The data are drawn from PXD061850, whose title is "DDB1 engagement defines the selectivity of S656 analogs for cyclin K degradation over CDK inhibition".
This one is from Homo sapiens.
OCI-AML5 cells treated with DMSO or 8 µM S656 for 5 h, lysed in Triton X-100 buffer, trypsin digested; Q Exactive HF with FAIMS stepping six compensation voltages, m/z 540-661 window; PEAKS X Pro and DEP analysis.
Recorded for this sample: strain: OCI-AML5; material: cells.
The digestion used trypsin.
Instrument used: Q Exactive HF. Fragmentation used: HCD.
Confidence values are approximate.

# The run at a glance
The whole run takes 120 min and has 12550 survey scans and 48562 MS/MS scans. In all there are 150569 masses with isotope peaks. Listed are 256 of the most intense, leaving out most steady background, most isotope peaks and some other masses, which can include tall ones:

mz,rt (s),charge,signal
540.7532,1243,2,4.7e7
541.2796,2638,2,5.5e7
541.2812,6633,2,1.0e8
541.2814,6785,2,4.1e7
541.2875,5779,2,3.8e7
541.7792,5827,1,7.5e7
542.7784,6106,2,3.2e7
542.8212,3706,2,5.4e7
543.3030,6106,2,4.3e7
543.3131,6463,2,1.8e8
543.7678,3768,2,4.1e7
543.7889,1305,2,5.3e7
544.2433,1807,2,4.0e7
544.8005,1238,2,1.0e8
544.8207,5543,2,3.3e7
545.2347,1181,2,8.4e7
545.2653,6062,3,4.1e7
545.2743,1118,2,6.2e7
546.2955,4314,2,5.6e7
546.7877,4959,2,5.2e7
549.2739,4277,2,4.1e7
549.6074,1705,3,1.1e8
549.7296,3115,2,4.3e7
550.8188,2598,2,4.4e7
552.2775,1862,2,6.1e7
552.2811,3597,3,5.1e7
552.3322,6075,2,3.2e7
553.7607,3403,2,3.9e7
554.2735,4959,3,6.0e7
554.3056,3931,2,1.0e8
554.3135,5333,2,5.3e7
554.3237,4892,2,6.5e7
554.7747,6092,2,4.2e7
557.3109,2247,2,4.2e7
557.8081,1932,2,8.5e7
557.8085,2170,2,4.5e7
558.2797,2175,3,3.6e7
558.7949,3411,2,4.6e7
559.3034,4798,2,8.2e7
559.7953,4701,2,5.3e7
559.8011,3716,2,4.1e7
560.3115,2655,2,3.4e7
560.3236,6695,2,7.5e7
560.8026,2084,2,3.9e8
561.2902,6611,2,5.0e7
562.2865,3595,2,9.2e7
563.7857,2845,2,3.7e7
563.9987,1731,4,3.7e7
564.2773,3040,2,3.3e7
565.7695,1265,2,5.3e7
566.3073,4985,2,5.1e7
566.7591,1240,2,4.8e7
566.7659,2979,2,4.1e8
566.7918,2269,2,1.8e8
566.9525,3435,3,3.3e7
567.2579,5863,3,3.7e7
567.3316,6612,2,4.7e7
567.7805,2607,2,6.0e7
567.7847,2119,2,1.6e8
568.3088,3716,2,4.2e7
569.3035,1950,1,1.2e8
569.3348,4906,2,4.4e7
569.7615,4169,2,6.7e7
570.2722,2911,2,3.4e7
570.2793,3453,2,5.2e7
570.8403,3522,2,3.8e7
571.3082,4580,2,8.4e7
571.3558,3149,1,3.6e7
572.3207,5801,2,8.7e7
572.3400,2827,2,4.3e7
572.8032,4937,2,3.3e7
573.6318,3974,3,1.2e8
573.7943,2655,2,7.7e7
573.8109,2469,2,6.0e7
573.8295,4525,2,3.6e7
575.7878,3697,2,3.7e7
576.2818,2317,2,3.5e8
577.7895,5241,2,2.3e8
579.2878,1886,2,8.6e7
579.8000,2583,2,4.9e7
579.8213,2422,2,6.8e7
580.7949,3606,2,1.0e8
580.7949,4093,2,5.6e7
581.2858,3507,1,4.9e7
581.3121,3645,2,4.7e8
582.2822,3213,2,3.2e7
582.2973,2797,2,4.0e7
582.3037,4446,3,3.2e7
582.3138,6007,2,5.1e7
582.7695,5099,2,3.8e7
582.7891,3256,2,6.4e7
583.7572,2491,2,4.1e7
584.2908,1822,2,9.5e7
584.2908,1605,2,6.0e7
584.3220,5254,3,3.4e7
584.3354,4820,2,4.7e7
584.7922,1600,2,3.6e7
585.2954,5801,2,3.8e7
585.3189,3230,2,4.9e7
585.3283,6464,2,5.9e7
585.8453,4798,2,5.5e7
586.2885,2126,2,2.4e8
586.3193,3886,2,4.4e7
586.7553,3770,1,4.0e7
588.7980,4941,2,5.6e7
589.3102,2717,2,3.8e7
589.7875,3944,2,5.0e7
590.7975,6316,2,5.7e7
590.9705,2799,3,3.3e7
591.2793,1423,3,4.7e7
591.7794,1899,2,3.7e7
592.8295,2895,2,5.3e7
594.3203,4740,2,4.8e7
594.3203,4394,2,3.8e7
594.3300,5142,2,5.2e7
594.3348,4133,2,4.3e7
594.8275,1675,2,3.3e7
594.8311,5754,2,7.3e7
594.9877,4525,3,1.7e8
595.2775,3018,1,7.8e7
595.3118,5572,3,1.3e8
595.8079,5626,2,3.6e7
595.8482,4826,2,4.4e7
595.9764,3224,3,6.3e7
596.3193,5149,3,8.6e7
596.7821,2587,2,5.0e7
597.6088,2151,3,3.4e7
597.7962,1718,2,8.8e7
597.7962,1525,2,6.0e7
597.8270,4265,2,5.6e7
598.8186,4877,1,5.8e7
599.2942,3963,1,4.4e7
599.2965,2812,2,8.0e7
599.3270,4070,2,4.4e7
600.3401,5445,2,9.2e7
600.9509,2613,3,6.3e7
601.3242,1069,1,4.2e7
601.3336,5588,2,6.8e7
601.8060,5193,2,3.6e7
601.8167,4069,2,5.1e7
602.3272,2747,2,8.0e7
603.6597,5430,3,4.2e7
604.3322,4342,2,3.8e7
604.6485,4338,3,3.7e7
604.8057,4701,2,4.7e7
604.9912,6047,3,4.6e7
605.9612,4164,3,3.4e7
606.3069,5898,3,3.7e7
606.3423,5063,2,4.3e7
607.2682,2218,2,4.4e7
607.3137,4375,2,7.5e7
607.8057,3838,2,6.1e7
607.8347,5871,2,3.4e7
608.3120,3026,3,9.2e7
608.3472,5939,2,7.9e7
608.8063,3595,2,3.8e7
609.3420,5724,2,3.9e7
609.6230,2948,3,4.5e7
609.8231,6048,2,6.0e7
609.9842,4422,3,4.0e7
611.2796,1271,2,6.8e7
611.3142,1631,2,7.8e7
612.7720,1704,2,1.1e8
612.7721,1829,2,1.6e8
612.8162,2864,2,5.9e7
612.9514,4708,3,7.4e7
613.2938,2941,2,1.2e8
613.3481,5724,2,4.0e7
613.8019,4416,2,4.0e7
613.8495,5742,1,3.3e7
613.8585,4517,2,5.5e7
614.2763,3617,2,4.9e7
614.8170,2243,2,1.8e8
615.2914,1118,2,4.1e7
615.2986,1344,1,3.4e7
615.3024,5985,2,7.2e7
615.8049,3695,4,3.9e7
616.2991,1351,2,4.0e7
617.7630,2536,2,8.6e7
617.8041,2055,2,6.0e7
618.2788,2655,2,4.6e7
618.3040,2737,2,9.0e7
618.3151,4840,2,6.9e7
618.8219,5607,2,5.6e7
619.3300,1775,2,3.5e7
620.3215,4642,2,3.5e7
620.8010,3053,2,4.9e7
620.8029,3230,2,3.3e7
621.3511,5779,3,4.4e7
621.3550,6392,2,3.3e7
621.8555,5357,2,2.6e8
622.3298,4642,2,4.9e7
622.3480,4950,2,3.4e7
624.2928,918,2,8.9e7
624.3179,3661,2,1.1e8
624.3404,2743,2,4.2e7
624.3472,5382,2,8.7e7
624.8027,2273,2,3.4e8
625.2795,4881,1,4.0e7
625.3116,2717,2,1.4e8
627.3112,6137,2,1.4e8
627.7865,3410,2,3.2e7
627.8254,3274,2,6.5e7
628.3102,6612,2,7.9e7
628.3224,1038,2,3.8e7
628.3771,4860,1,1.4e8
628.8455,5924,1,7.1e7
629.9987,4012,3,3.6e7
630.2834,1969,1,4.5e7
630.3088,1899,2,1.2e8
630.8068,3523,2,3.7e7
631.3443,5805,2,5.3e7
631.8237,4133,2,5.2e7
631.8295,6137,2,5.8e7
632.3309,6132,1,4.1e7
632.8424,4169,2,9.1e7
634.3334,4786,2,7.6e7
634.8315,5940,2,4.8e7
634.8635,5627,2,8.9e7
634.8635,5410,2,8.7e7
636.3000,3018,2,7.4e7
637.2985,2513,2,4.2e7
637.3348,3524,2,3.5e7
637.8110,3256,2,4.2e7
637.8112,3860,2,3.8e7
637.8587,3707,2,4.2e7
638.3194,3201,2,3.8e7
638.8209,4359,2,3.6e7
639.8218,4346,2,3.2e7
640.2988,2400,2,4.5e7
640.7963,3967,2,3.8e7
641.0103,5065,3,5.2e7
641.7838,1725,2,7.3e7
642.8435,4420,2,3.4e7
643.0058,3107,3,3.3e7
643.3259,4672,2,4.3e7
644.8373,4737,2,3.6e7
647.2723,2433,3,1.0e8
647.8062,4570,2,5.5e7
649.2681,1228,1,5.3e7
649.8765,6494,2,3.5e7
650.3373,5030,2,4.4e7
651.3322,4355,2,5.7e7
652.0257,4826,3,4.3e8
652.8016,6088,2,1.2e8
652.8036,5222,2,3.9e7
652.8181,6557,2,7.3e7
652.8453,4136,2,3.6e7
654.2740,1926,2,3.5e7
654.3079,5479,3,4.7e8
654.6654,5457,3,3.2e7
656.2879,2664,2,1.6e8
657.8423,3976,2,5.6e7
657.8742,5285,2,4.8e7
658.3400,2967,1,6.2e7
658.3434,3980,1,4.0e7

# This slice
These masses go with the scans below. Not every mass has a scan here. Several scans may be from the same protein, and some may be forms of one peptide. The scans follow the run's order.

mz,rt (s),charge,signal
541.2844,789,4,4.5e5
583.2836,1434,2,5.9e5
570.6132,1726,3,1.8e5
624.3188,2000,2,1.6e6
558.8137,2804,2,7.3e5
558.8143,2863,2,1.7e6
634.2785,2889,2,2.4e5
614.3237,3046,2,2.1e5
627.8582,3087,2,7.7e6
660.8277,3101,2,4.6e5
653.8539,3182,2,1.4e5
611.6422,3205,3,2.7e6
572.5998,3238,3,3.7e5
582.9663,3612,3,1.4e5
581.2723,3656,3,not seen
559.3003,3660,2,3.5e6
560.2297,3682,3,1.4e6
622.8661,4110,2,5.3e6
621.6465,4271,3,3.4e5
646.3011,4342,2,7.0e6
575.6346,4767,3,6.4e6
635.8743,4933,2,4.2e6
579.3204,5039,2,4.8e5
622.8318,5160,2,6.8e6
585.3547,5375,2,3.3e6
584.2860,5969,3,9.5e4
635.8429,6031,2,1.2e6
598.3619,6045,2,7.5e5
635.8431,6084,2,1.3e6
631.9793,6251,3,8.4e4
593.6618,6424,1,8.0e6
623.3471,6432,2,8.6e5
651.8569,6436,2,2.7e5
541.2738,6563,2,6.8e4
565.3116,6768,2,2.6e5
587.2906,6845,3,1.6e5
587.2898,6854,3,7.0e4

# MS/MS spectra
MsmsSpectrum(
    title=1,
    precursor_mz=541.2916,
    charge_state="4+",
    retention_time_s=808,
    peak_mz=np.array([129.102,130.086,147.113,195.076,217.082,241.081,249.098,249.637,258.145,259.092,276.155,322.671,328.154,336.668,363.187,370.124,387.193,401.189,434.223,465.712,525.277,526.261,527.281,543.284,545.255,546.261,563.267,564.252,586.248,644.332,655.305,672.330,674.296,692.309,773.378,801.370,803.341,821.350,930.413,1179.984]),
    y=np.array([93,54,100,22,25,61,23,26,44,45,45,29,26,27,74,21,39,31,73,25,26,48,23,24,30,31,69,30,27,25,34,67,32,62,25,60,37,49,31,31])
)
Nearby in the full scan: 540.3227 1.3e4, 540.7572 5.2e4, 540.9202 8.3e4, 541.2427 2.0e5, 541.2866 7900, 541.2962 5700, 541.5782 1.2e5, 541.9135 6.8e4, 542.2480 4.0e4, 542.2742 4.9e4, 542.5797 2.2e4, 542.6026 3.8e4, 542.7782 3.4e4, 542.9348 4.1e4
Possible sequences:
#1 SEAVKEEC[Carbamidomethyl]RLLNAPPVPPR (0.45)
#2 AFSHRGSLTLHQRVHTGEK at M+1 (0.15)
Different peptides fit this precursor.
Interpreted peaks under the best match: 258.145: b5(2+), 387.193: b4, 545.255: b9(2+), 322.671: b6(2+), 249.637: b5-17(2+), 773.378: b7, 217.082: b2, 644.332: b6

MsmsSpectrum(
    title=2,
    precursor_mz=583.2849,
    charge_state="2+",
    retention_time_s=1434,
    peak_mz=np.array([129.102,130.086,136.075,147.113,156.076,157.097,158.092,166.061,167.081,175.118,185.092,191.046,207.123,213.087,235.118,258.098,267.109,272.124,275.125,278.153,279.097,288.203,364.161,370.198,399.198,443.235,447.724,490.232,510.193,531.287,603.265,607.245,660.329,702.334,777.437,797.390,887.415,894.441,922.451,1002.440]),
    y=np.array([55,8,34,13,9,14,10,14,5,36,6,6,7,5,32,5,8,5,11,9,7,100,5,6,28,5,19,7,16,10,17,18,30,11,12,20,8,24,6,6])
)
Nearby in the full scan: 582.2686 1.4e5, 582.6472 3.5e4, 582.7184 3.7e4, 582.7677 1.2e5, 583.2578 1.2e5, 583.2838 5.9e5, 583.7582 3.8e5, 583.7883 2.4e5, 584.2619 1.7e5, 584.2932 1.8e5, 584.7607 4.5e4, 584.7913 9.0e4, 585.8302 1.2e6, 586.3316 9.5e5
Possible sequences:
#1 GVDPHEQDIR (0.99)
Interpreted peaks: 288.203: y2, 129.102: a2, 175.118: y1, 235.118: int(PH), 660.329: y5, 399.198: y6(2+), 894.441: y7, 797.390: y6, 447.724: y7(2+), 607.245: int(PHEQD), 510.193: int(HEQD), 157.097: b2, 158.092: y1-17, 531.287: y4, 267.109: int(HE), 207.123: int(PH-28), 185.092: int(DP-28), 364.161: int(PHE), 272.124: b3, 213.087: int(DP)

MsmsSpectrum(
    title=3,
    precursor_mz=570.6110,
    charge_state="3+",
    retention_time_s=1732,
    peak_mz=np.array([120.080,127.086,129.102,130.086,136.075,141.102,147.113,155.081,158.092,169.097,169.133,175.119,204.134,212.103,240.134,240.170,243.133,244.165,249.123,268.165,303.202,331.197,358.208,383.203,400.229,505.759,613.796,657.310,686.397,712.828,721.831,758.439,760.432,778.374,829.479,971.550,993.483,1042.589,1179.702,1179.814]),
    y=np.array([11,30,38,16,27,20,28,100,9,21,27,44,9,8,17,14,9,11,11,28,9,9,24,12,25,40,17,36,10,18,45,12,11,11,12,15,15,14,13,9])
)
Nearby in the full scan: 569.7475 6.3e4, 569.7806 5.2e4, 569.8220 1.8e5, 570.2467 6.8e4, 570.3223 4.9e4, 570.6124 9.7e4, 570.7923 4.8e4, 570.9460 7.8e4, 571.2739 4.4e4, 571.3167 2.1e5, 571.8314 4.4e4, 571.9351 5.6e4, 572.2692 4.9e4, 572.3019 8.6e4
Possible sequences:
#1 [Delta:H(2)C(2)]-AGLESSEGGGGPERPGAR (0.40)
Interpreted peaks: 155.081: b2, 721.831: y15(2+), 175.119: y1, 505.759: y11(2+), 657.310: y14(2+), 127.086: a2, 268.165: b3, 400.229: y4, 712.828: y15-18(2+), 613.796: y13(2+), 993.483: y11-17, 240.170: a3, 383.203: y4-17, 778.374: y16(2+), 158.092: y1-17, 243.133: int(LE), 212.103: int(GGP)

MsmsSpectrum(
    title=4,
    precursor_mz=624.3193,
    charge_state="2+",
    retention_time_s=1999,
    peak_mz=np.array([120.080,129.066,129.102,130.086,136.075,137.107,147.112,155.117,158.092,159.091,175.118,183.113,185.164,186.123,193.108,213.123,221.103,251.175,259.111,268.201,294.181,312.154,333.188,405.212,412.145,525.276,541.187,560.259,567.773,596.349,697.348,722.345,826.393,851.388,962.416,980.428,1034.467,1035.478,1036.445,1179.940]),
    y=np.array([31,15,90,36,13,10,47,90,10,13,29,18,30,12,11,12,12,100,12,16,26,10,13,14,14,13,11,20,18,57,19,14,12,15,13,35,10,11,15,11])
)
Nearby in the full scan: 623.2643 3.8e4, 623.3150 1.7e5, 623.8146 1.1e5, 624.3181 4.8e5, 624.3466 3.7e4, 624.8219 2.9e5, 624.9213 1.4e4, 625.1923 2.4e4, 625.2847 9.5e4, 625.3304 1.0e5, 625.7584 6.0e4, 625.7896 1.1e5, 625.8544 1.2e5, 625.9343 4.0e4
Possible sequences:
#1 [Delta:H(2)C(2)]-LKEEGNEQFK (0.85)
Interpreted peaks: 251.175: b2-17, 129.102: y1-18, 147.112: y1, 130.086: y1-17, 980.428: y8, 120.080: imm F, 294.181: y2, 697.348: b6, 268.201: b2, 851.388: y7, 722.345: y6, 405.212: y3-17, 962.416: y8-18, 826.393: b7

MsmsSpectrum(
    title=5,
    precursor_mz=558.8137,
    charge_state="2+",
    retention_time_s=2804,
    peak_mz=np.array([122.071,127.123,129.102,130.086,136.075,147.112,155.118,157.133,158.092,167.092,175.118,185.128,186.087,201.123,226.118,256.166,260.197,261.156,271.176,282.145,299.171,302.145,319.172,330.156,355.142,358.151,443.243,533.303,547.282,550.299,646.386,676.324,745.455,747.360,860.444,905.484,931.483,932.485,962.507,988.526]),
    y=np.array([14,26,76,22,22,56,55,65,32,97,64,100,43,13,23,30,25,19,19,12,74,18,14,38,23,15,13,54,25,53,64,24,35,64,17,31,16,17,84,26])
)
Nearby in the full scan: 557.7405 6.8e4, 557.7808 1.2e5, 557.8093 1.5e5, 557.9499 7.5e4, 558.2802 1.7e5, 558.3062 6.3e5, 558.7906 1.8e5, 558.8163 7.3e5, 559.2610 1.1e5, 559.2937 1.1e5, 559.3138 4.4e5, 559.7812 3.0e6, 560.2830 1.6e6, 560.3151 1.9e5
Possible sequences:
#1 [Delta:H(2)C(2)]-KGC[Carbamidomethyl]VITISGR (0.90)
Interpreted peaks: 962.507: y9, 646.386: y6, 175.118: y1, 155.118: b1, 533.303: y5, 550.299: prec-17(2+), 745.455: y7, 158.092: y1-17, 905.484: y8, 127.123: a1, 355.142: b3-17, 302.145: y3-17, 319.172: y3, 443.243: b8(2+)

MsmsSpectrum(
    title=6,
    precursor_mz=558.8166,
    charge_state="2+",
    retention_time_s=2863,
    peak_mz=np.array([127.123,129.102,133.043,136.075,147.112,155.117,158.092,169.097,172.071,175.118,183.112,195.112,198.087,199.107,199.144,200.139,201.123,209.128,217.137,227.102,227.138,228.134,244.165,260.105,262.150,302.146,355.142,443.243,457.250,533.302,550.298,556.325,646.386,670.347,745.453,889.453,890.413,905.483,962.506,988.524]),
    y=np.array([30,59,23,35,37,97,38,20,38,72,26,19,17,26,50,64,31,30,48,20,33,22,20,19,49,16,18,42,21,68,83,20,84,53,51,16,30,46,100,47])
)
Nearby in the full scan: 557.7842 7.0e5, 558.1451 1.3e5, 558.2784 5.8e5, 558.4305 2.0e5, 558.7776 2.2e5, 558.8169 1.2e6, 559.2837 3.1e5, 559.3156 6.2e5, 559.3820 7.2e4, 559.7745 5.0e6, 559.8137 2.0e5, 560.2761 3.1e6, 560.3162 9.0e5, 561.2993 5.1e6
Same precursor as scan 5. Recurring here: scan 5's b1, b8(2+), y1, y5, y6, y7, y8 and y9.
Possible sequences:
#1 [Delta:H(2)C(2)]-KGC[Carbamidomethyl]VITISGR (0.90)
Interpreted peaks: 962.506: y9, 155.117: b1, 646.386: y6, 550.298: prec-17(2+), 175.118: y1, 533.302: y5, 745.453: y7, 905.483: y8, 443.243: b8(2+), 158.092: y1-17, 201.123: int(IS), 127.123: a1, 183.112: int(IS-18), 133.043: imm C(cam), 260.105: int(C[Carbamidomethyl]V), 195.112: b2-17, 355.142: b3-17, 302.146: y3-17

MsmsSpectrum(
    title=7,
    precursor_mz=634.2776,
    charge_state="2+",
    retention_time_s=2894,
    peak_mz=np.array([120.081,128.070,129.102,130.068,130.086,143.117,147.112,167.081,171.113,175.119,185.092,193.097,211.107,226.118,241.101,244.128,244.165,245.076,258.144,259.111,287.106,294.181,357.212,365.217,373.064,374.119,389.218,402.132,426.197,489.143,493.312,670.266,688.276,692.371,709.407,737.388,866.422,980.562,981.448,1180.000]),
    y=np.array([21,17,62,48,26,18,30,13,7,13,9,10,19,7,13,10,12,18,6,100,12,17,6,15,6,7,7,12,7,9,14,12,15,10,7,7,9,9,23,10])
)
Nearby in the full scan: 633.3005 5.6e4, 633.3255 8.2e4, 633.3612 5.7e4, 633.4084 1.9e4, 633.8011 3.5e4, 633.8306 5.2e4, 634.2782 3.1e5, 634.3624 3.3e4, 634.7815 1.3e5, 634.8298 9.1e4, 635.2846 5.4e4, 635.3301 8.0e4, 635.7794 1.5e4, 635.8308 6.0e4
Possible sequences:
#1 [Delta:H(2)C(2)]-EMDEEDKAFK (0.90)
Interpreted peaks: 259.111: a2, 129.102: y1-18, 147.112: y1, 130.086: y1-17, 981.448: y8, 120.081: imm F, 245.076: int(DE), 128.070: a1, 294.181: y2, 365.217: y3, 493.312: y4, 402.132: b3, 287.106: b2, 244.128: int(DK), 866.422: y7, 489.143: int(DEED), 374.119: int(DEE), 737.388: y6

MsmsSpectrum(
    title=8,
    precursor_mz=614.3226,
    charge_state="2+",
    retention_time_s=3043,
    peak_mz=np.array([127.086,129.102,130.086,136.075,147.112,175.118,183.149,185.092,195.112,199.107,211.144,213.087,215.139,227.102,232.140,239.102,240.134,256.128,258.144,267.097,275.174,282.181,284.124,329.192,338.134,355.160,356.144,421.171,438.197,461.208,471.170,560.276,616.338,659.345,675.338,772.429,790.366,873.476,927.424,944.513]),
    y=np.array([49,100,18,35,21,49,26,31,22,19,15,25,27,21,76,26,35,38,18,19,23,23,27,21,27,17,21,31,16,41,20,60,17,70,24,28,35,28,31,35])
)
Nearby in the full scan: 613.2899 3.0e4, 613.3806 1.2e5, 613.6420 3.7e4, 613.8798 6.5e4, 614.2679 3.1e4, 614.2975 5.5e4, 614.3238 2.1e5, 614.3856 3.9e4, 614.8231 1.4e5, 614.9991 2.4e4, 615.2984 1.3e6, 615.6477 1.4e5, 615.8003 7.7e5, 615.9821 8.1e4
Possible sequences:
#1 [Delta:H(2)C(2)]-QEATLVVGGDGR (0.75)
Interpreted peaks: 232.140: y2, 659.345: y7, 560.276: y6, 175.118: y1, 127.086: a1, 461.208: y5, 256.128: a2, 944.513: y10, 772.429: y8, 873.476: y9, 284.124: b2, 215.139: int(TL), 338.134: b3-17, 267.097: b2-17, 355.160: b3, 438.197: b4-18

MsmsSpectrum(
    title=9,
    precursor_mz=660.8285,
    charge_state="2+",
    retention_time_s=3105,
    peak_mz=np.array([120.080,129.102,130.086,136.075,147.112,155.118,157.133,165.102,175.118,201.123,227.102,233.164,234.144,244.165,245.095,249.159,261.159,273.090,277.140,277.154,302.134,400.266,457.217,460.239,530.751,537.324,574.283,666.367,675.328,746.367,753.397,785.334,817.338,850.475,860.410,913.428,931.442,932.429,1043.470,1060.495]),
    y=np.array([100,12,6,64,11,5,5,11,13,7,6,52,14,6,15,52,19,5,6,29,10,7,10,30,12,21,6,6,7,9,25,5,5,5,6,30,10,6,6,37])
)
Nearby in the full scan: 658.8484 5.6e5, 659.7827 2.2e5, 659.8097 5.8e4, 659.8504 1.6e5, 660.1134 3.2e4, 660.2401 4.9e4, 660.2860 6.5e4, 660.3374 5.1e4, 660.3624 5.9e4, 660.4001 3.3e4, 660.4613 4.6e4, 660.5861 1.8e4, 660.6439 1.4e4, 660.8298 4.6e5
Possible sequences:
#1 FLFC[Carbamidomethyl]SEHRPK (0.99)
Interpreted peaks: 120.080: imm F, 233.164: a2, 1060.495: y8, 913.428: y7, 753.397: y6, 537.324: y4, 261.159: b2, 129.102: y1-18, 530.751: y8(2+), 147.112: y1, 457.217: y7(2+), 400.266: y3, 244.165: y2, 130.086: y1-17, 1043.470: y8-17, 666.367: y5

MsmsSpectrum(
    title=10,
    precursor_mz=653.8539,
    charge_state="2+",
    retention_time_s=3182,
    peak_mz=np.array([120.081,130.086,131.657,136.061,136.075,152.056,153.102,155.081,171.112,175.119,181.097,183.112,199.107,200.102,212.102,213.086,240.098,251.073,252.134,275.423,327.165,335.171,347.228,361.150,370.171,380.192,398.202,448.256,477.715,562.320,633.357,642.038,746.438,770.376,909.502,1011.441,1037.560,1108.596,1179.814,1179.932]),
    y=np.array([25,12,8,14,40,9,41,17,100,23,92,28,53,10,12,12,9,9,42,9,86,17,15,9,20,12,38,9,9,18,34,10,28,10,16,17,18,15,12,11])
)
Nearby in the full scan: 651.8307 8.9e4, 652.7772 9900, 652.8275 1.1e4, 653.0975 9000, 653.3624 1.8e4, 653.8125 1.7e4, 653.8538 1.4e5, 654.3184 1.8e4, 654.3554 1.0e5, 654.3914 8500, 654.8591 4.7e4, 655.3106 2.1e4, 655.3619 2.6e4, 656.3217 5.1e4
Possible sequences:
#1 [Delta:H(2)C(2)]-ATAGAYIASQTVK (0.90)
Interpreted peaks: 171.112: a2, 181.097: b2-18, 327.165: b4, 199.107: b2, 252.134: b3-18, 136.075: imm Y, 398.202: b5, 633.357: y6, 746.438: y7, 1037.560: y10, 562.320: y5, 909.502: y8, 347.228: y3, 1108.596: y11, 380.192: b5-18, 130.086: y1-17, 200.102: int(AGA)

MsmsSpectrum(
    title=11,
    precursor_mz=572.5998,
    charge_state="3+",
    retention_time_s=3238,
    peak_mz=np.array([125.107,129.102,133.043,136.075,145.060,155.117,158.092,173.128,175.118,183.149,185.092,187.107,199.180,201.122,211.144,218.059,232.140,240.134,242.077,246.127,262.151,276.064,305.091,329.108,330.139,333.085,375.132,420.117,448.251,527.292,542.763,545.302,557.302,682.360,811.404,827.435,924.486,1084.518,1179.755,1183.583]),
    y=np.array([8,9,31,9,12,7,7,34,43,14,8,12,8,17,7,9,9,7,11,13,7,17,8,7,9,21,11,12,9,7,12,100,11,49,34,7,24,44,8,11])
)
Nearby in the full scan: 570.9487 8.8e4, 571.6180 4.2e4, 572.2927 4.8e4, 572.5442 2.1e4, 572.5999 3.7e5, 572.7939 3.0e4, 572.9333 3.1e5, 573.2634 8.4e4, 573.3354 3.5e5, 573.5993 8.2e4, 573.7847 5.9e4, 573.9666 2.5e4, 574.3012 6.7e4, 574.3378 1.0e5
Possible sequences:
#1 LSGC[Carbamidomethyl]DVC[Carbamidomethyl]LEHPSVSR (0.99)
Interpreted peaks: 545.302: y5, 682.360: y6, 1084.518: y9, 175.118: y1, 173.128: a2, 811.404: y7, 133.043: imm C(cam), 924.486: y8, 333.085: int(GC[Carbamidomethyl]D), 276.064: int(C[Carbamidomethyl]D), 201.122: b2, 187.107: int(SV), 420.117: int(SGC[Carbamidomethyl]D), 542.763: y9(2+), 145.060: int(SG), 1183.583: y10, 375.132: int(C[Carbamidomethyl]DV), 218.059: int(GC[Carbamidomethyl]), 448.251: y4, 185.092: int(PS), 305.091: int(SGC[Carbamidomethyl]), 262.151: y2, 240.134: b3-18, 158.092: y1-17, 527.292: y5-18

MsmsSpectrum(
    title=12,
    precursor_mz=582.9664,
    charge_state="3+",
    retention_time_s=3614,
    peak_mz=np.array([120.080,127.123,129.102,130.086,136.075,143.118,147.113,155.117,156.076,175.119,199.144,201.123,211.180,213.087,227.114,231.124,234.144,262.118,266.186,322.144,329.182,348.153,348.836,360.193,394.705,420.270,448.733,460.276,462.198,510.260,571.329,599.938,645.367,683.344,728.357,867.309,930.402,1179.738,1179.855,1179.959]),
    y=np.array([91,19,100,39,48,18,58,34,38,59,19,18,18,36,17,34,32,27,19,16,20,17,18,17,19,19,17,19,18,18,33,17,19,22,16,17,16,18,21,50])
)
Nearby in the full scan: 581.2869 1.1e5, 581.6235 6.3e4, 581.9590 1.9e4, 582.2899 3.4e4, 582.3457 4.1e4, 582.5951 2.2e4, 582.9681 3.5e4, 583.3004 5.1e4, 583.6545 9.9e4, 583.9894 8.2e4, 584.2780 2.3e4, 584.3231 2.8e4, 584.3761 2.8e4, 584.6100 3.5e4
Possible sequences:
#1 [Delta:H(2)C(2)]-KKHPDSSVNFAEFSK (0.85)
Interpreted peaks: 129.102: y1-18, 120.080: imm F, 147.113: y1, 130.086: y1-17, 155.117: b1, 234.144: y2, 127.123: a1, 420.270: b3, 266.186: b2-17, 394.705: b7-18(2+), 462.198: int(NFAE), 510.260: y4, 360.193: b6(2+), 348.153: int(FAE), 728.357: y6

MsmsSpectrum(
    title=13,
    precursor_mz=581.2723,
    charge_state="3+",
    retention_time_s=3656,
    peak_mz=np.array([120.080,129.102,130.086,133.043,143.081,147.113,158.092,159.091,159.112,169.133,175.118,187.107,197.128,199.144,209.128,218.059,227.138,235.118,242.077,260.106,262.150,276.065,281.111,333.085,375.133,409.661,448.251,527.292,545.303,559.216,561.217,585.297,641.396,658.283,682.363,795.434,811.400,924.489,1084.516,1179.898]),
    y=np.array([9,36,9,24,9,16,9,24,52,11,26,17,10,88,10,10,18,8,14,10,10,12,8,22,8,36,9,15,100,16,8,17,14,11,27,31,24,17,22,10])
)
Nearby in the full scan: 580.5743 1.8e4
Compared with scan 11, this peptide measures about 26.02 Da heavier. The peaks in common include that scan's y1, y2, y4, y5, y6, y7, y8 and y9. Shifted by that mass: scan 11's b2 to 227.138.
Possible sequences:
#1 [Delta:H(2)C(2)]-LSGC[Carbamidomethyl]DVC[Carbamidomethyl]LEHPSVSR (0.90)
Interpreted peaks: 545.303: y5, 199.144: a2, 159.112: int(SV-28), 682.363: y6, 175.118: y1, 811.400: y7, 133.043: imm C(cam), 333.085: int(GC[Carbamidomethyl]D), 1084.516: y9, 227.138: b2, 924.489: y8, 187.107: int(SV), 559.216: b5, 527.292: y5-18, 276.065: int(C[Carbamidomethyl]D), 658.283: b6, 218.059: int(GC[Carbamidomethyl]), 209.128: b2-18, 262.150: y2, 260.106: int(VC[Carbamidomethyl]), 448.251: y4, 158.092: y1-17, 235.118: int(HP), 375.133: int(C[Carbamidomethyl]DV)

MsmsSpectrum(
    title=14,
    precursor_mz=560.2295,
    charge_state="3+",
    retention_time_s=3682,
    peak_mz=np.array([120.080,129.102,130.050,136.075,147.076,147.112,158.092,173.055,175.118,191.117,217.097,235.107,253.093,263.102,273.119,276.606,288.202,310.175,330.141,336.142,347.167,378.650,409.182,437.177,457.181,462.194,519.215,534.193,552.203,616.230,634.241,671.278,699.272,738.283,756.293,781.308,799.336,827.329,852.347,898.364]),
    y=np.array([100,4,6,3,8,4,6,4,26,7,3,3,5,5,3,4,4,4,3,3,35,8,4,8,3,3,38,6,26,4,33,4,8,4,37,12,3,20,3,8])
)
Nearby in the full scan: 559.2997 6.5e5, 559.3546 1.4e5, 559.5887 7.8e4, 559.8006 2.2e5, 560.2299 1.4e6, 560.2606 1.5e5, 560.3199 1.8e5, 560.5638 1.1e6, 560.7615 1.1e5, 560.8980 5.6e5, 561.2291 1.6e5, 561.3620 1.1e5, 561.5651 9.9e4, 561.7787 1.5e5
Possible sequences:
#1 [Delta:H(2)C(2)]-SGEHDFGAAFDGDGDR (0.90)
Interpreted peaks: 120.080: imm F, 519.215: y5, 756.293: b7, 347.167: y3, 634.241: y6, 175.118: y1, 552.203: b5, 827.329: b8, 781.308: y7, 378.650: b7(2+), 898.364: b9, 699.272: b6, 437.177: b4, 534.193: b5-18, 158.092: y1-17, 263.102: int(DF), 253.093: int(HD), 738.283: b7-18, 671.278: a6, 276.606: b5(2+), 616.230: y6-18, 173.055: int(DG), 409.182: a4, 235.107: int(DF-28), 799.336: a8, 852.347: y8, 330.141: y3-17, 462.194: y4, 273.119: y2-17, 457.181: int(HDFG)

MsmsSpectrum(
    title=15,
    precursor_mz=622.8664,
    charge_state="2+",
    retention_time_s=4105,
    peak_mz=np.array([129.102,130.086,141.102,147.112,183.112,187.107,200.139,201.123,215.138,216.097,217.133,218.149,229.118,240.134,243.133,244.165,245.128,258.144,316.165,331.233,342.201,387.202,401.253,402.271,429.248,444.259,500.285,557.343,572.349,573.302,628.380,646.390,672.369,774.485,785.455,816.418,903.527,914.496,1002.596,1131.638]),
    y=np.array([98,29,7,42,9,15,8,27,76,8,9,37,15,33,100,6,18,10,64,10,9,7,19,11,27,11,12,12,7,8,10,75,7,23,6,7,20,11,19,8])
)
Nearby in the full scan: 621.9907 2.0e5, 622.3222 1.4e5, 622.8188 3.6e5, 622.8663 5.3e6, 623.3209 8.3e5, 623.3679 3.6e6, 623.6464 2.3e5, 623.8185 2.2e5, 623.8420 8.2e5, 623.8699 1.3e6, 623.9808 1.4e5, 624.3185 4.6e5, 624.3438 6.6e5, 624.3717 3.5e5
Possible sequences:
#1 IEVEKPFAIAK (0.99)
Interpreted peaks: 243.133: b2, 129.102: y1-18, 215.138: a2, 646.390: y6, 316.165: int(PFA), 147.112: y1, 218.149: y2, 240.134: int(EK-18), 130.086: y1-17, 201.123: y2-17, 429.248: int(PFAI), 774.485: y7, 903.527: y8, 1002.596: y9, 245.128: int(PF), 229.118: int(EV), 500.285: int(PFAIA), 914.496: b8, 402.271: y4, 444.259: int(KPFA), 258.144: int(EK), 331.233: y3, 342.201: b3, 217.133: int(PF-28), 1131.638: y10, 200.139: y2-18

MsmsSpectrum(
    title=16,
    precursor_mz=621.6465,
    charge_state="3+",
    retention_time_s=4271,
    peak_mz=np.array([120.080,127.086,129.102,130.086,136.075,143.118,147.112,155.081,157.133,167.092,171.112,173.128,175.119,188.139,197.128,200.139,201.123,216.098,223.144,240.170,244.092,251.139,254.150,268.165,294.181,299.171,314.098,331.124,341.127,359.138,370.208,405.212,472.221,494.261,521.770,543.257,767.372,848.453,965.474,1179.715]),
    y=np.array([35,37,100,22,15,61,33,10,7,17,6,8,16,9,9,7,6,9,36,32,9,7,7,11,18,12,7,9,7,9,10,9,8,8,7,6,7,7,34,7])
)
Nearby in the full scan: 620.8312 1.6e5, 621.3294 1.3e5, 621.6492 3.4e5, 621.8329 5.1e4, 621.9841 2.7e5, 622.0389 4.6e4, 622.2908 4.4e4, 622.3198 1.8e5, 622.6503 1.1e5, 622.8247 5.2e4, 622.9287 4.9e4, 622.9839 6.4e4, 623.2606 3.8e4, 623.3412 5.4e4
Possible sequences:
#1 [Delta:H(2)C(2)]-QLTSQDAKPTC[Carbamidomethyl]LAEFK (0.40)
Interpreted peaks: 129.102: y1-18, 127.086: a1, 120.080: imm F, 965.474: y8, 147.112: y1, 240.170: a2, 130.086: y1-17, 294.181: y2, 268.165: b2, 155.081: b1, 405.212: y3-18, 359.138: int(PTC[Carbamidomethyl]), 331.124: int(SQD), 494.261: y4, 472.221: int(PTC[Carbamidomethyl]L), 341.127: int(PTC[Carbamidomethyl]-18), 251.139: b2-17, 767.372: y6, 543.257: int(PTC[Carbamidomethyl]LA)

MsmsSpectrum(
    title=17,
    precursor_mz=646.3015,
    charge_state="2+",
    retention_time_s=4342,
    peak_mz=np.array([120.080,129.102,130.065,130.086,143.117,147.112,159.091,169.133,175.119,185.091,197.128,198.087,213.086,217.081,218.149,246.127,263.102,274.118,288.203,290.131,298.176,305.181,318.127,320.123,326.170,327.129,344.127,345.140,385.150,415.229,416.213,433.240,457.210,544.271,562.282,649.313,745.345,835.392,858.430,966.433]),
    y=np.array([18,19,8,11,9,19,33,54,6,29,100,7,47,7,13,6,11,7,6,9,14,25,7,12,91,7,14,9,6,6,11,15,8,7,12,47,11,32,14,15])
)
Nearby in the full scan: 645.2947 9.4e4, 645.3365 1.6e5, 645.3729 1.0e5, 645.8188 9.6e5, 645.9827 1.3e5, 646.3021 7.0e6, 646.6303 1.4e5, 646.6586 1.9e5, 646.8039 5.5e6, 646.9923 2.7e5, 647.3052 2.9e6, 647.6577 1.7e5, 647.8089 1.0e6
Possible sequences:
#1 [Delta:H(2)C(2)]-LGEMWSEQSAK (0.90)
Interpreted peaks: 197.128: b2, 326.170: b3, 169.133: a2, 649.313: y6, 159.091: imm W, 835.392: y7, 305.181: y3, 129.102: y1-18, 147.112: y1, 966.433: y8, 433.240: y4, 298.176: a3, 218.149: y2, 562.282: y5, 416.213: y4-17, 130.086: y1-17, 345.140: int(SEQ), 290.131: int(MW-28), 457.210: b4, 318.127: int(MW), 544.271: y5-18, 327.129: int(SEQ-18), 217.081: int(SE), 274.118: int(WS), 415.229: y4-18

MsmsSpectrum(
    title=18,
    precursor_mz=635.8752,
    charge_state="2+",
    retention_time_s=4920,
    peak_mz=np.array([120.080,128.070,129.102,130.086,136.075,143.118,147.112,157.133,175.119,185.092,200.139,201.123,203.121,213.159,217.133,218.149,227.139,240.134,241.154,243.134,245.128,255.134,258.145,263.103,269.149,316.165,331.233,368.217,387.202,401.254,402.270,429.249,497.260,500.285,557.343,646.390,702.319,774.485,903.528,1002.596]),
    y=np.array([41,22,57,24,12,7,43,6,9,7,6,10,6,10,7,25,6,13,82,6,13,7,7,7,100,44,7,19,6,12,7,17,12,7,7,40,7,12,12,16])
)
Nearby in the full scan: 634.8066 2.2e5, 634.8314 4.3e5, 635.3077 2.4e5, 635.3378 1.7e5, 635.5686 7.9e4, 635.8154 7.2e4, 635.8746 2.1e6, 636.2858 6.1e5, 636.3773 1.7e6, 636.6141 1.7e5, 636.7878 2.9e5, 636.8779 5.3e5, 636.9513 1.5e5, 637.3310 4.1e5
Against scan 15, this peptide measures about 26.02 Da heavier. The peaks in common include that scan's y1, y2, y3, y4, y6, y7, y8 and y9. Moved by the same mass: scan 15's b2 to 269.149, b3 to 368.217.
Possible sequences:
#1 [Delta:H(2)C(2)]-IEVEKPFAIAK (0.90)
Interpreted peaks: 269.149: b2, 241.154: a2, 129.102: y1-18, 316.165: int(PFA), 147.112: y1, 120.080: imm F, 646.390: y6, 218.149: y2, 130.086: y1-17, 368.217: b3, 429.249: int(PFAI), 1002.596: y9, 245.128: int(PF), 240.134: int(EK-18), 774.485: y7, 497.260: b4, 903.528: y8, 201.123: y2-17, 217.133: int(PF-28), 500.285: int(PFAIA), 402.270: y4, 258.145: int(EK), 331.233: y3, 200.139: y2-18

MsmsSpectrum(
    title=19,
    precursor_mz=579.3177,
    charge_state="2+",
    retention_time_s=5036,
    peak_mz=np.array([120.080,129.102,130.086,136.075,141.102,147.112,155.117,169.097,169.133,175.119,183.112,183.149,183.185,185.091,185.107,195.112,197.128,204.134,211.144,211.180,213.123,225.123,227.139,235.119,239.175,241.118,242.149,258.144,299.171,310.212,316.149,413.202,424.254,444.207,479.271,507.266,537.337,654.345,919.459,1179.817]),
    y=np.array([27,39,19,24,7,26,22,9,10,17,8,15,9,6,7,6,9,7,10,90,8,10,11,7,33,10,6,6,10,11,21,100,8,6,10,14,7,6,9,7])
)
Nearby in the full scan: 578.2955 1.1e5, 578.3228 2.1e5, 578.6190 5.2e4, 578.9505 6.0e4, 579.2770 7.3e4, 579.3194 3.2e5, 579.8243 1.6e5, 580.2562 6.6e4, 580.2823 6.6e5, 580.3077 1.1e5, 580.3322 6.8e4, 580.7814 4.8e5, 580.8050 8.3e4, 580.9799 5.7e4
Possible sequences:
#1 [Delta:H(2)C(2)]-VLANLAHPPAE (0.90)
Interpreted peaks: 413.202: y4, 211.180: a2, 239.175: b2, 316.149: y3, 310.212: b3, 299.171: int(LAN), 919.459: y9, 169.097: int(PA), 424.254: b4, 141.102: int(PA-28), 235.119: int(HP), 537.337: b5, 195.112: int(PP)

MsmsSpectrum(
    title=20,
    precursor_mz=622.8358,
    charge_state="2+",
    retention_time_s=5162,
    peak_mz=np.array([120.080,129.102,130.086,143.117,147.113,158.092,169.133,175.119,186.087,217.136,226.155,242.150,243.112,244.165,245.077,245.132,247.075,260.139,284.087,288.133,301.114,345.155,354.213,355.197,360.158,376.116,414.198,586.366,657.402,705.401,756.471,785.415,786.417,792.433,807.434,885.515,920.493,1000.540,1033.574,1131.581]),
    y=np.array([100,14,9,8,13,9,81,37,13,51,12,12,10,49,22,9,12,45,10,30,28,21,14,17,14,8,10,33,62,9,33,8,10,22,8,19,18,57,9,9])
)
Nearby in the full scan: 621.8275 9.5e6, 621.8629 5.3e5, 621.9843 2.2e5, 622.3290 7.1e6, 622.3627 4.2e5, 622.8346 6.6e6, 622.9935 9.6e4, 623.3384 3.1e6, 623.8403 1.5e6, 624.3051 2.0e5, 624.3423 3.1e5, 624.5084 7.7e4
Possible sequences:
#1 LMDEVAGIVAAR (0.99)
Interpreted peaks: 657.402: y7, 1000.540: y10, 217.136: a2, 175.119: y1, 756.471: y8, 586.366: y6, 885.515: y9, 360.158: b3, 242.150: int(AGI), 158.092: y1-17, 1131.581: y11, 245.132: b2, 376.116: int(MDE)

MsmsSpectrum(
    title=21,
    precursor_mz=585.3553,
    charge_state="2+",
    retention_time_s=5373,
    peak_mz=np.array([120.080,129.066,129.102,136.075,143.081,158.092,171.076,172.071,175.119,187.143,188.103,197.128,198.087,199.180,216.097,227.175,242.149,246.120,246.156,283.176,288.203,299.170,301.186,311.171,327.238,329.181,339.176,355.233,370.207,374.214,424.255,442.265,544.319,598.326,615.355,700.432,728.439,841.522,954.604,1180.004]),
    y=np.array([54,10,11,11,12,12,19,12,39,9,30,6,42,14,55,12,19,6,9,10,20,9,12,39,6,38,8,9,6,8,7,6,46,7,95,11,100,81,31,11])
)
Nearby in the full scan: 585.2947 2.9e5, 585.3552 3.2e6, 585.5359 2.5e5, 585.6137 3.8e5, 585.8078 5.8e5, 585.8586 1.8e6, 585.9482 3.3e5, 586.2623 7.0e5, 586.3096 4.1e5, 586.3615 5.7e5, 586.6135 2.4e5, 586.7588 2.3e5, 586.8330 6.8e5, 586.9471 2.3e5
Possible sequences:
#1 NTLLIAGLQAR (0.99)
Interpreted peaks: 728.439: y7, 615.355: y6, 841.522: y8, 216.097: b2, 544.319: y5, 198.087: b2-18, 311.171: b3-18, 175.119: y1, 329.181: b3, 954.604: y9, 188.103: a2, 242.149: int(LQ), 199.180: int(LL-28), 158.092: y1-17, 227.175: int(LL), 301.186: a3, 129.066: int(AG), 355.233: int(LIAG), 246.156: y2, 299.170: int(GLQ), 374.214: y3, 598.326: y6-17, 424.255: b4-18, 370.207: int(AGLQ), 442.265: b4

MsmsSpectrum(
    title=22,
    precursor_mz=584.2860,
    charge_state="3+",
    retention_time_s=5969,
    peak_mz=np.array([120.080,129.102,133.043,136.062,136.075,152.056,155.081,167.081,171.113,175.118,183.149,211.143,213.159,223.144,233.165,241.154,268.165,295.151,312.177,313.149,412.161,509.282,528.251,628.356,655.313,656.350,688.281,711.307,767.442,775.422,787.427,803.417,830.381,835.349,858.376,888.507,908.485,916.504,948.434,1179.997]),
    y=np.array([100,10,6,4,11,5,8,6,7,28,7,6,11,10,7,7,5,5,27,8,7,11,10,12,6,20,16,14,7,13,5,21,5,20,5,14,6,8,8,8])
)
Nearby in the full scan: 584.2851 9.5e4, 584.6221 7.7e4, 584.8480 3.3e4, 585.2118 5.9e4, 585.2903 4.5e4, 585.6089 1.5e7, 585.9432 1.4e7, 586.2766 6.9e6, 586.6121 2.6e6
Possible sequences:
#1 RPPSAFFLFC[Carbamidomethyl]SEHR (0.99)
Interpreted peaks: 120.080: imm F, 175.118: y1, 312.177: y2, 803.417: b7, 835.349: y6, 656.350: b6, 688.281: y5, 888.507: a8, 775.422: a7, 628.356: a6, 509.282: b5, 528.251: y4, 916.504: b8, 948.434: y7, 133.043: imm C(cam), 295.151: y2-17

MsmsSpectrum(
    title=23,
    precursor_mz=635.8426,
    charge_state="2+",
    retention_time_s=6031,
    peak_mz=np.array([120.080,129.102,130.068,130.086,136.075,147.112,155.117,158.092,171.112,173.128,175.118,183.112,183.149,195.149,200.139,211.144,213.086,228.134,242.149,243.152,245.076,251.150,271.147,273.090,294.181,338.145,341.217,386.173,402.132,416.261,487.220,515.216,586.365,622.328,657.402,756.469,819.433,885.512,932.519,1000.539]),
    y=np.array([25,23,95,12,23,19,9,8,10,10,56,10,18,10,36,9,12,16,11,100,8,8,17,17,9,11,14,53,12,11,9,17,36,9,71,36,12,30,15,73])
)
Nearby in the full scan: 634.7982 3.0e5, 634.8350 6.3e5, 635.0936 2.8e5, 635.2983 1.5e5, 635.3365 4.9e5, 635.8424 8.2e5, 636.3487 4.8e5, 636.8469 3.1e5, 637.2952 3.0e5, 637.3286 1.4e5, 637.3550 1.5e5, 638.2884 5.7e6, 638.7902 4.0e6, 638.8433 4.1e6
Compared with scan 20, the neutral mass is about 26.01 Da heavier. Shared peaks include scan 20's y1, y6, y7, y8, y9 and y10. Moved by the same mass: that scan's b2 to 271.147, b3 to 386.173.
Possible sequences:
#1 [Delta:H(2)C(2)]-LMDEVAGIVAAR (0.85)
Interpreted peaks: 243.152: a2, 1000.539: y10, 657.402: y7, 175.118: y1, 386.173: b3, 586.365: y6, 756.469: y8, 885.512: y9, 271.147: b2, 515.216: b4, 228.134: int(VAG), 341.217: int(VAGI), 242.149: int(AGI), 416.261: y4, 171.112: int(VA), 487.220: a4, 158.092: y1-17, 245.076: int(DE)

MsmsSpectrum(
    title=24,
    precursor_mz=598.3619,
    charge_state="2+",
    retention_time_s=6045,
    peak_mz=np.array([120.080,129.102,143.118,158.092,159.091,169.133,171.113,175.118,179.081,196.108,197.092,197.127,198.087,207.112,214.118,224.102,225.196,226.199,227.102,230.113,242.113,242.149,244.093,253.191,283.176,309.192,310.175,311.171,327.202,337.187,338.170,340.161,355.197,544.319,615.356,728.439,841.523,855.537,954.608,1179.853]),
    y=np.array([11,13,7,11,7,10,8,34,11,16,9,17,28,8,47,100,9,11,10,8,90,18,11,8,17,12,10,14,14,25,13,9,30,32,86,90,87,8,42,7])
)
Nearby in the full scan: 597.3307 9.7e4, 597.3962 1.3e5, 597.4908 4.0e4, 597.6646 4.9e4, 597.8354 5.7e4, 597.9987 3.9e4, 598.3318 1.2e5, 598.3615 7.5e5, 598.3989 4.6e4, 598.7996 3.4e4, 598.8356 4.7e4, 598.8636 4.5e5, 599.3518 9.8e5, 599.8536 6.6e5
Against scan 21, the neutral mass is about 26.01 Da heavier. Shared peaks include that scan's y1, y5, y6, y7, y8 and y9. Shifted by that mass: that scan's b2 to 242.113, b3 to 355.197.
Possible sequences:
#1 [Delta:H(2)C(2)]-NTLLIAGLQAR (0.80)
Interpreted peaks: 224.102: b2-18, 728.439: y7, 242.113: b2, 841.523: y8, 615.356: y6, 214.118: a2, 954.608: y9, 175.118: y1, 544.319: y5, 355.197: b3, 337.187: b3-18, 242.149: int(LQ), 327.202: a3, 338.170: b3-17, 158.092: y1-17, 171.113: int(GL), 143.118: int(GL-28)

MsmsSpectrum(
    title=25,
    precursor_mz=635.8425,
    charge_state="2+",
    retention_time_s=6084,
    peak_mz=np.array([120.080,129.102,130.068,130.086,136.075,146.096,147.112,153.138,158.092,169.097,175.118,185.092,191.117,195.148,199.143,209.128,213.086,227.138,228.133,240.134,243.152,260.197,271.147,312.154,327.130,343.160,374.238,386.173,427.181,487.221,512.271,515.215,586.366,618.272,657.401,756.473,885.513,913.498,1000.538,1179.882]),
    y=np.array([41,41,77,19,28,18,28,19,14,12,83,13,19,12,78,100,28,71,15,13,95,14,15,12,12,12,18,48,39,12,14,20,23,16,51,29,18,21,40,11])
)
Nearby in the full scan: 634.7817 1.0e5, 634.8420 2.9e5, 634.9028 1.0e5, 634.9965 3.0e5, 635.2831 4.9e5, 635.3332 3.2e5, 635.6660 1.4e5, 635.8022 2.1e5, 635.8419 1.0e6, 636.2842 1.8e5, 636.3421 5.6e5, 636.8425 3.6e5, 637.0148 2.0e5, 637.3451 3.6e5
The same precursor as scan 23. The peaks in common include that scan's b3, b4, y1, y6, y7, y8, y9 and y10.
Possible sequences:
#1 [Delta:H(2)C(2)]-LMDEVAGIVAAR (0.85)
Interpreted peaks: 243.152: a2, 175.118: y1, 657.401: y7, 386.173: b3, 1000.538: y10, 756.473: y8, 586.366: y6, 515.215: b4, 885.513: y9, 271.147: b2, 228.133: int(VAG), 158.092: y1-17, 487.221: a4

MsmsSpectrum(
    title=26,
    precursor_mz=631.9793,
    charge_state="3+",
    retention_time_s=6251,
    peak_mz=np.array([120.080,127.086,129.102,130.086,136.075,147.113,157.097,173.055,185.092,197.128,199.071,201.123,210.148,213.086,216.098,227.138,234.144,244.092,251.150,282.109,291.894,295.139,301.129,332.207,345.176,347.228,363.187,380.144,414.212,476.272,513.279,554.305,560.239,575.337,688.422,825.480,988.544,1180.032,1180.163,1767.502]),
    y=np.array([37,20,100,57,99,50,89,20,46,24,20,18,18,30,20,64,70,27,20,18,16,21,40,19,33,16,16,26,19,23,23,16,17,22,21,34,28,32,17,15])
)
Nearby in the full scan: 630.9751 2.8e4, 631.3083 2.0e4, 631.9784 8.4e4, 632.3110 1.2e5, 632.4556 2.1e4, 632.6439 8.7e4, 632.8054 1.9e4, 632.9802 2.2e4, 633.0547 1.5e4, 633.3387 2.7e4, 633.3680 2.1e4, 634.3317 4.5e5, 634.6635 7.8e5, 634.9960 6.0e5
Possible sequences:
#1 SPDGASEYVYHLVIESK (0.99)
Interpreted peaks: 129.102: y1-18, 136.075: imm Y, 157.097: a2, 234.144: y2, 130.086: y1-17, 147.113: y1, 185.092: b2, 301.129: int(YH), 825.480: y7, 345.176: y3-18, 213.086: int(PD), 988.544: y8, 244.092: int(DGA), 380.144: int(SEY), 476.272: y4, 513.279: int(VYHL), 575.337: y5, 688.422: y6, 216.098: int(GAS), 173.055: int(DG), 251.150: int(HL), 414.212: int(YHL), 282.109: b3-18, 363.187: y3

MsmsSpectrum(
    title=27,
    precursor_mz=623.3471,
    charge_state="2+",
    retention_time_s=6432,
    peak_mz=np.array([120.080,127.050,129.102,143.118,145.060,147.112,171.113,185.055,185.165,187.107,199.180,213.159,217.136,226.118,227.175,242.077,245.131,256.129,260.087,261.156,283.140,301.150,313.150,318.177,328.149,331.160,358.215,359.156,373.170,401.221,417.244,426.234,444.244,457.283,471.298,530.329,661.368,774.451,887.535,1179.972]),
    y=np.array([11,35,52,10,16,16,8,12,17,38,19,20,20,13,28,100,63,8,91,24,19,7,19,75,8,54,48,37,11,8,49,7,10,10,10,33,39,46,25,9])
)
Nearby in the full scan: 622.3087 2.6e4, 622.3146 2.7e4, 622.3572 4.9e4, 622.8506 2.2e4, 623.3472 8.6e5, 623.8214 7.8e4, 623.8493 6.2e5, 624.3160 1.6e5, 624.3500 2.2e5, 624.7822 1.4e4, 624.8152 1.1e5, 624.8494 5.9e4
Possible sequences:
#1 GSDVIIMLVGNK (0.99)
Interpreted peaks: 242.077: b3-18, 260.087: b3, 318.177: y3, 245.131: int(IM), 331.160: a4, 129.102: y1-18, 417.244: y4, 358.215: int(IIM), 774.451: y7, 661.368: y6, 359.156: b4, 127.050: b2-18, 530.329: y5, 227.175: int(II), 887.535: y8, 261.156: y2, 213.159: int(VI), 217.136: int(IM-28), 199.180: int(II-28), 185.165: int(VI-28), 147.112: y1, 145.060: b2, 457.283: int(VIIM), 471.298: int(IIML), 401.221: int(MLVG), 301.150: y3-17

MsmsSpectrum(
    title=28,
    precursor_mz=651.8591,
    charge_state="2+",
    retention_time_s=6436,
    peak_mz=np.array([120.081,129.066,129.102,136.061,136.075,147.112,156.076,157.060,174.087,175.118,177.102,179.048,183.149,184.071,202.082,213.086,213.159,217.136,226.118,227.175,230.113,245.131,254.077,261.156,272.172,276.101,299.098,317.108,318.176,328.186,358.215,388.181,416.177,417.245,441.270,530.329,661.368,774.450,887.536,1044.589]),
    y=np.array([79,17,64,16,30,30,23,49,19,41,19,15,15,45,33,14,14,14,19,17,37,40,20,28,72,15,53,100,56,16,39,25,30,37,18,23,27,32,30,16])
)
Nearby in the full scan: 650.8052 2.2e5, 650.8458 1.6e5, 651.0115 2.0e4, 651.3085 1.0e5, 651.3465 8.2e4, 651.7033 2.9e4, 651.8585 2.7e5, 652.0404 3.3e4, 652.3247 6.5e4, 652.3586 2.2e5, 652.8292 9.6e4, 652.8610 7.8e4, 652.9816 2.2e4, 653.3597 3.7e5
Against scan 27, this peptide measures about 57.02 Da heavier. The peaks in common include scan 27's y1, y2, y3, y4, y5, y6, y7 and y8. Moved by the same mass: scan 27's b2 to 202.082, b3 to 317.108, b4 to 416.177.
Possible sequences:
#1 [Carbamidomethyl]-GSDVIIMLVGNK (0.70)
Interpreted peaks: 317.108: b3, 129.102: y1-18, 318.176: y3, 299.098: b3-18, 184.071: b2-18, 245.131: int(IM), 358.215: int(IIM), 417.245: y4, 202.082: b2, 774.450: y7, 147.112: y1, 416.177: b4, 887.536: y8, 261.156: y2, 661.368: y6, 388.181: a4, 530.329: y5, 174.087: a2, 441.270: int(DVII), 227.175: int(II), 328.186: int(DVI), 217.136: int(IM-28), 213.159: int(VI)

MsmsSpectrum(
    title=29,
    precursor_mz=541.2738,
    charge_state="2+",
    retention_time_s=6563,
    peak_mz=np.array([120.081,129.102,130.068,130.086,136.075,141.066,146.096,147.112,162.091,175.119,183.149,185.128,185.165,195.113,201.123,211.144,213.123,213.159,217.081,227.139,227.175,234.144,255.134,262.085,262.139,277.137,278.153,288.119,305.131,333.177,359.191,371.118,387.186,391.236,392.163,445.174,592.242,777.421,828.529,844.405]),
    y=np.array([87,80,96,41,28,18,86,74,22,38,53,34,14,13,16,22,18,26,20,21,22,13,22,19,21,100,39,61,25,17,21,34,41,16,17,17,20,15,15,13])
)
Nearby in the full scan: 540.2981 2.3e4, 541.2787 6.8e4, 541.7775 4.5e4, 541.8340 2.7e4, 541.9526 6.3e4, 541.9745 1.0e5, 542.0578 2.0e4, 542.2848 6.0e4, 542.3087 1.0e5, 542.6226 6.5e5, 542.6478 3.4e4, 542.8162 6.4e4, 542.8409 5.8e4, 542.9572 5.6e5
Possible sequences:
#1 [Delta:H(2)C(2)]-FMSEAVIMK (0.90)
Interpreted peaks: 277.137: a2, 120.081: imm F, 146.096: a1, 129.102: y1-18, 147.112: y1, 288.119: int(SEA), 130.086: y1-17, 387.186: int(SEAV), 278.153: y2, 305.131: b2, 592.242: b5, 392.163: b3, 391.236: y3, 777.421: y7

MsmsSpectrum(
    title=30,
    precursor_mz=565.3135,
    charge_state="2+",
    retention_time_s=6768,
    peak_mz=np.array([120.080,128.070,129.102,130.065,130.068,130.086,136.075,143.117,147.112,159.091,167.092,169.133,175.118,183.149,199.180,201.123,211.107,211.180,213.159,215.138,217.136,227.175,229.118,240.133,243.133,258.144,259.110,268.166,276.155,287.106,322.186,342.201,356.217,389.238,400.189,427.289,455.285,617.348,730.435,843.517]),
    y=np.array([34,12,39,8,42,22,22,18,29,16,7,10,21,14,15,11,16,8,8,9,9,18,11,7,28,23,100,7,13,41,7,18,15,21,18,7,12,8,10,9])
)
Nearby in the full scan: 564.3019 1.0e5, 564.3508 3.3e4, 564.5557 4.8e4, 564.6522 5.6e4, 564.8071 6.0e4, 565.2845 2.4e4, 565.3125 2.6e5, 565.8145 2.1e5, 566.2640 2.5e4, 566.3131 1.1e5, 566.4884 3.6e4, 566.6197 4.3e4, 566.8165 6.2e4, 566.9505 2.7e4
Possible sequences:
#1 [Delta:H(2)C(2)]-EMLIEVIEK (0.90)
Interpreted peaks: 259.110: a2, 287.106: b2, 129.102: y1-18, 147.112: y1, 243.133: int(IE), 258.144: y2-18, 130.086: y1-17, 389.238: y3, 342.201: int(IEV), 400.189: b3, 227.175: int(LI), 211.107: int(EV-18), 199.180: int(LI-28), 356.217: int(LIE), 276.155: y2, 128.070: a1, 455.285: int(LIEV), 229.118: int(EV), 201.123: int(EV-28), 730.435: y6, 843.517: y7, 215.138: int(IE-28), 213.159: int(VI), 617.348: y5

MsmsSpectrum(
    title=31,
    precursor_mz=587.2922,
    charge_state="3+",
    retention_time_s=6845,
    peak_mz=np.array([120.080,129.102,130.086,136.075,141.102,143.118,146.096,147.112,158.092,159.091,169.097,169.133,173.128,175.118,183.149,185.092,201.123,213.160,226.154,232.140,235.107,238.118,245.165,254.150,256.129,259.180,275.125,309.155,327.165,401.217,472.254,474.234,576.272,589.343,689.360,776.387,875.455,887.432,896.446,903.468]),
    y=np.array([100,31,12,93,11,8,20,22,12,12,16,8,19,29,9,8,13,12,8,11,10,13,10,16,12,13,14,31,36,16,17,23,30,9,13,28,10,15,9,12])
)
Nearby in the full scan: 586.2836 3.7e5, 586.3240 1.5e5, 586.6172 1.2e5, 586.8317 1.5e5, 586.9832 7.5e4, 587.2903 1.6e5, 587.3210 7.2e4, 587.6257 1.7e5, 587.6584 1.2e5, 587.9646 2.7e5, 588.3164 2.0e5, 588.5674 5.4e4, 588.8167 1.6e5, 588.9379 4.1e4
Possible sequences:
#1 [Delta:H(2)C(2)]-AASAFFTYVSLSQEGR (0.90)
Interpreted peaks: 120.080: imm F, 136.075: imm Y, 327.165: b4, 309.155: b4-18, 576.272: y5, 175.118: y1, 776.387: y7, 474.234: b5, 173.128: int(SL-28), 169.097: b2, 238.118: b3-18, 201.123: int(SL), 689.360: y6, 256.129: b3, 158.092: y1-17, 232.140: y2, 141.102: a2, 875.455: y8

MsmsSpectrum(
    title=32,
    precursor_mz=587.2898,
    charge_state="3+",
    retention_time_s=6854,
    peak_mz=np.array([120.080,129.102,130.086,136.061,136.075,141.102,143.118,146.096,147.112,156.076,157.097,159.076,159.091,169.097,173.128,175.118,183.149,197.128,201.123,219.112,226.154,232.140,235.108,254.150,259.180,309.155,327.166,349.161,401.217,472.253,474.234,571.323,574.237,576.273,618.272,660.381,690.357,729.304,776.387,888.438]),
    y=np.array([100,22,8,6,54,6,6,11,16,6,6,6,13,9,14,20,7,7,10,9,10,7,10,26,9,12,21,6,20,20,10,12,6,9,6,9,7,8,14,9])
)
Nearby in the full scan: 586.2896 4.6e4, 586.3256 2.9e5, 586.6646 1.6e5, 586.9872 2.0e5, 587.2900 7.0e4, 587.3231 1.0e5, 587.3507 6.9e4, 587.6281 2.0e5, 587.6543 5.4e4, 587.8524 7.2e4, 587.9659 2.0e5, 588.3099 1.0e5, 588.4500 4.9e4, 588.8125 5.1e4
Possible sequences:
#1 [Delta:H(2)C(2)]-AASAFFTYVSLSQEGR (0.40)
Interpreted peaks: 120.080: imm F, 136.075: imm Y, 327.166: b4, 175.118: y1, 776.387: y7, 173.128: int(SL-28), 309.155: b4-18, 474.234: b5, 201.123: int(SL), 169.097: b2, 576.273: y5, 219.112: int(AF), 232.140: y2, 141.102: a2, 159.076: int(AS)

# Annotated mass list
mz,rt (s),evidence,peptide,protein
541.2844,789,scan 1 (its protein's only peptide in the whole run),SEAVKEEC[Carbamidomethyl]RLLNAPPVPPR (only a guess),"GAREM2, if the peptide is right (rests on one peptide)"
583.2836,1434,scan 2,GVDPHEQDIR,RAB44
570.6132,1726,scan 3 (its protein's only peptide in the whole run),[Delta:H(2)C(2)]-AGLESSEGGGGPERPGAR (only a guess),"SCD5, if the peptide is right (rests on one peptide)"
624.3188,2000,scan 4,[Delta:H(2)C(2)]-LKEEGNEQFK,TTC1
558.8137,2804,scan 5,[Delta:H(2)C(2)]-KGC[Carbamidomethyl]VITISGR,ACOT7
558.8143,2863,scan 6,[Delta:H(2)C(2)]-KGC[Carbamidomethyl]VITISGR,ACOT7
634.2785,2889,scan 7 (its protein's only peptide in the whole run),[Delta:H(2)C(2)]-EMDEEDKAFK,TMA7 (rests on one peptide)
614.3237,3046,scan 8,[Delta:H(2)C(2)]-QEATLVVGGDGR (uncertain),"PGM1, if the peptide is right"
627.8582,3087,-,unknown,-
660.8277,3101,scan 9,FLFC[Carbamidomethyl]SEHRPK,HMGB2
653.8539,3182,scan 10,[Delta:H(2)C(2)]-ATAGAYIASQTVK,PSMB5
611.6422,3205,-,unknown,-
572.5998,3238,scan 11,LSGC[Carbamidomethyl]DVC[Carbamidomethyl]LEHPSVSR,SLC4A1AP
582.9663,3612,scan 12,[Delta:H(2)C(2)]-KKHPDSSVNFAEFSK,HMGB2
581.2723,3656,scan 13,[Delta:H(2)C(2)]-LSGC[Carbamidomethyl]DVC[Carbamidomethyl]LEHPSVSR,SLC4A1AP
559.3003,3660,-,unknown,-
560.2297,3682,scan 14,[Delta:H(2)C(2)]-SGEHDFGAAFDGDGDR,PGM1
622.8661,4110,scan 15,IEVEKPFAIAK,PPIB
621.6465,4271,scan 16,[Delta:H(2)C(2)]-QLTSQDAKPTC[Carbamidomethyl]LAEFK (only a guess),"PTK2B, if the peptide is right"
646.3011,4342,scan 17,[Delta:H(2)C(2)]-LGEMWSEQSAK,HMGB2
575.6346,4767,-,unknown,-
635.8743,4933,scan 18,[Delta:H(2)C(2)]-IEVEKPFAIAK,PPIB
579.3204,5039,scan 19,[Delta:H(2)C(2)]-VLANLAHPPAE,PTK2B
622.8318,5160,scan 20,LMDEVAGIVAAR,ACOT7
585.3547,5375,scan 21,NTLLIAGLQAR,DDOST
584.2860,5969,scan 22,RPPSAFFLFC[Carbamidomethyl]SEHR,HMGB2
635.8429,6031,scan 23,[Delta:H(2)C(2)]-LMDEVAGIVAAR,ACOT7
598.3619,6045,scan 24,[Delta:H(2)C(2)]-NTLLIAGLQAR (uncertain),"DDOST, if the peptide is right"
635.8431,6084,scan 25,[Delta:H(2)C(2)]-LMDEVAGIVAAR,ACOT7
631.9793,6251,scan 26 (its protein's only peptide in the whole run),SPDGASEYVYHLVIESK,PTPRJ (rests on one peptide)
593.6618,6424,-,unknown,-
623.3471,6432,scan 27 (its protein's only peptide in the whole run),GSDVIIMLVGNK,RAB6A (or a close relative) (rests on one peptide)
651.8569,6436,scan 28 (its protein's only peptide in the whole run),[Carbamidomethyl]-GSDVIIMLVGNK (uncertain),"RAB6A (or a close relative), if the peptide is right (rests on one peptide)"
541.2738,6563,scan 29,[Delta:H(2)C(2)]-FMSEAVIMK,PTK2B
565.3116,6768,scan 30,[Delta:H(2)C(2)]-EMLIEVIEK,AP3B1
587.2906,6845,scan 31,[Delta:H(2)C(2)]-AASAFFTYVSLSQEGR,ACOT7
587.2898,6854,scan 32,[Delta:H(2)C(2)]-AASAFFTYVSLSQEGR (only a guess),"ACOT7, if the peptide is right"

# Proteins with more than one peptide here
- Scans 5, 6, 20, 23, 25 and 31: 3 peptides of Cytosolic acyl coenzyme A thioester hydrolase (ACOT7, O00154). These scans cover residues 253-264, 286-295 and 325-340 of its 380 residues. Scan 32 may belong here too.
- Scans 9, 12, 17 and 22: 4 peptides of High mobility group protein B2 (HMGB2, P26583). These scans cover residues 29-43, 97-112 and 129-139 of its 209 residues.
- Scans 19 and 29: 2 peptides of Protein-tyrosine kinase 2-beta (PTK2B, Q14289). These scans cover residues 471-479 and 999-1009 of its 1009 residues. Scan 16 may belong here too.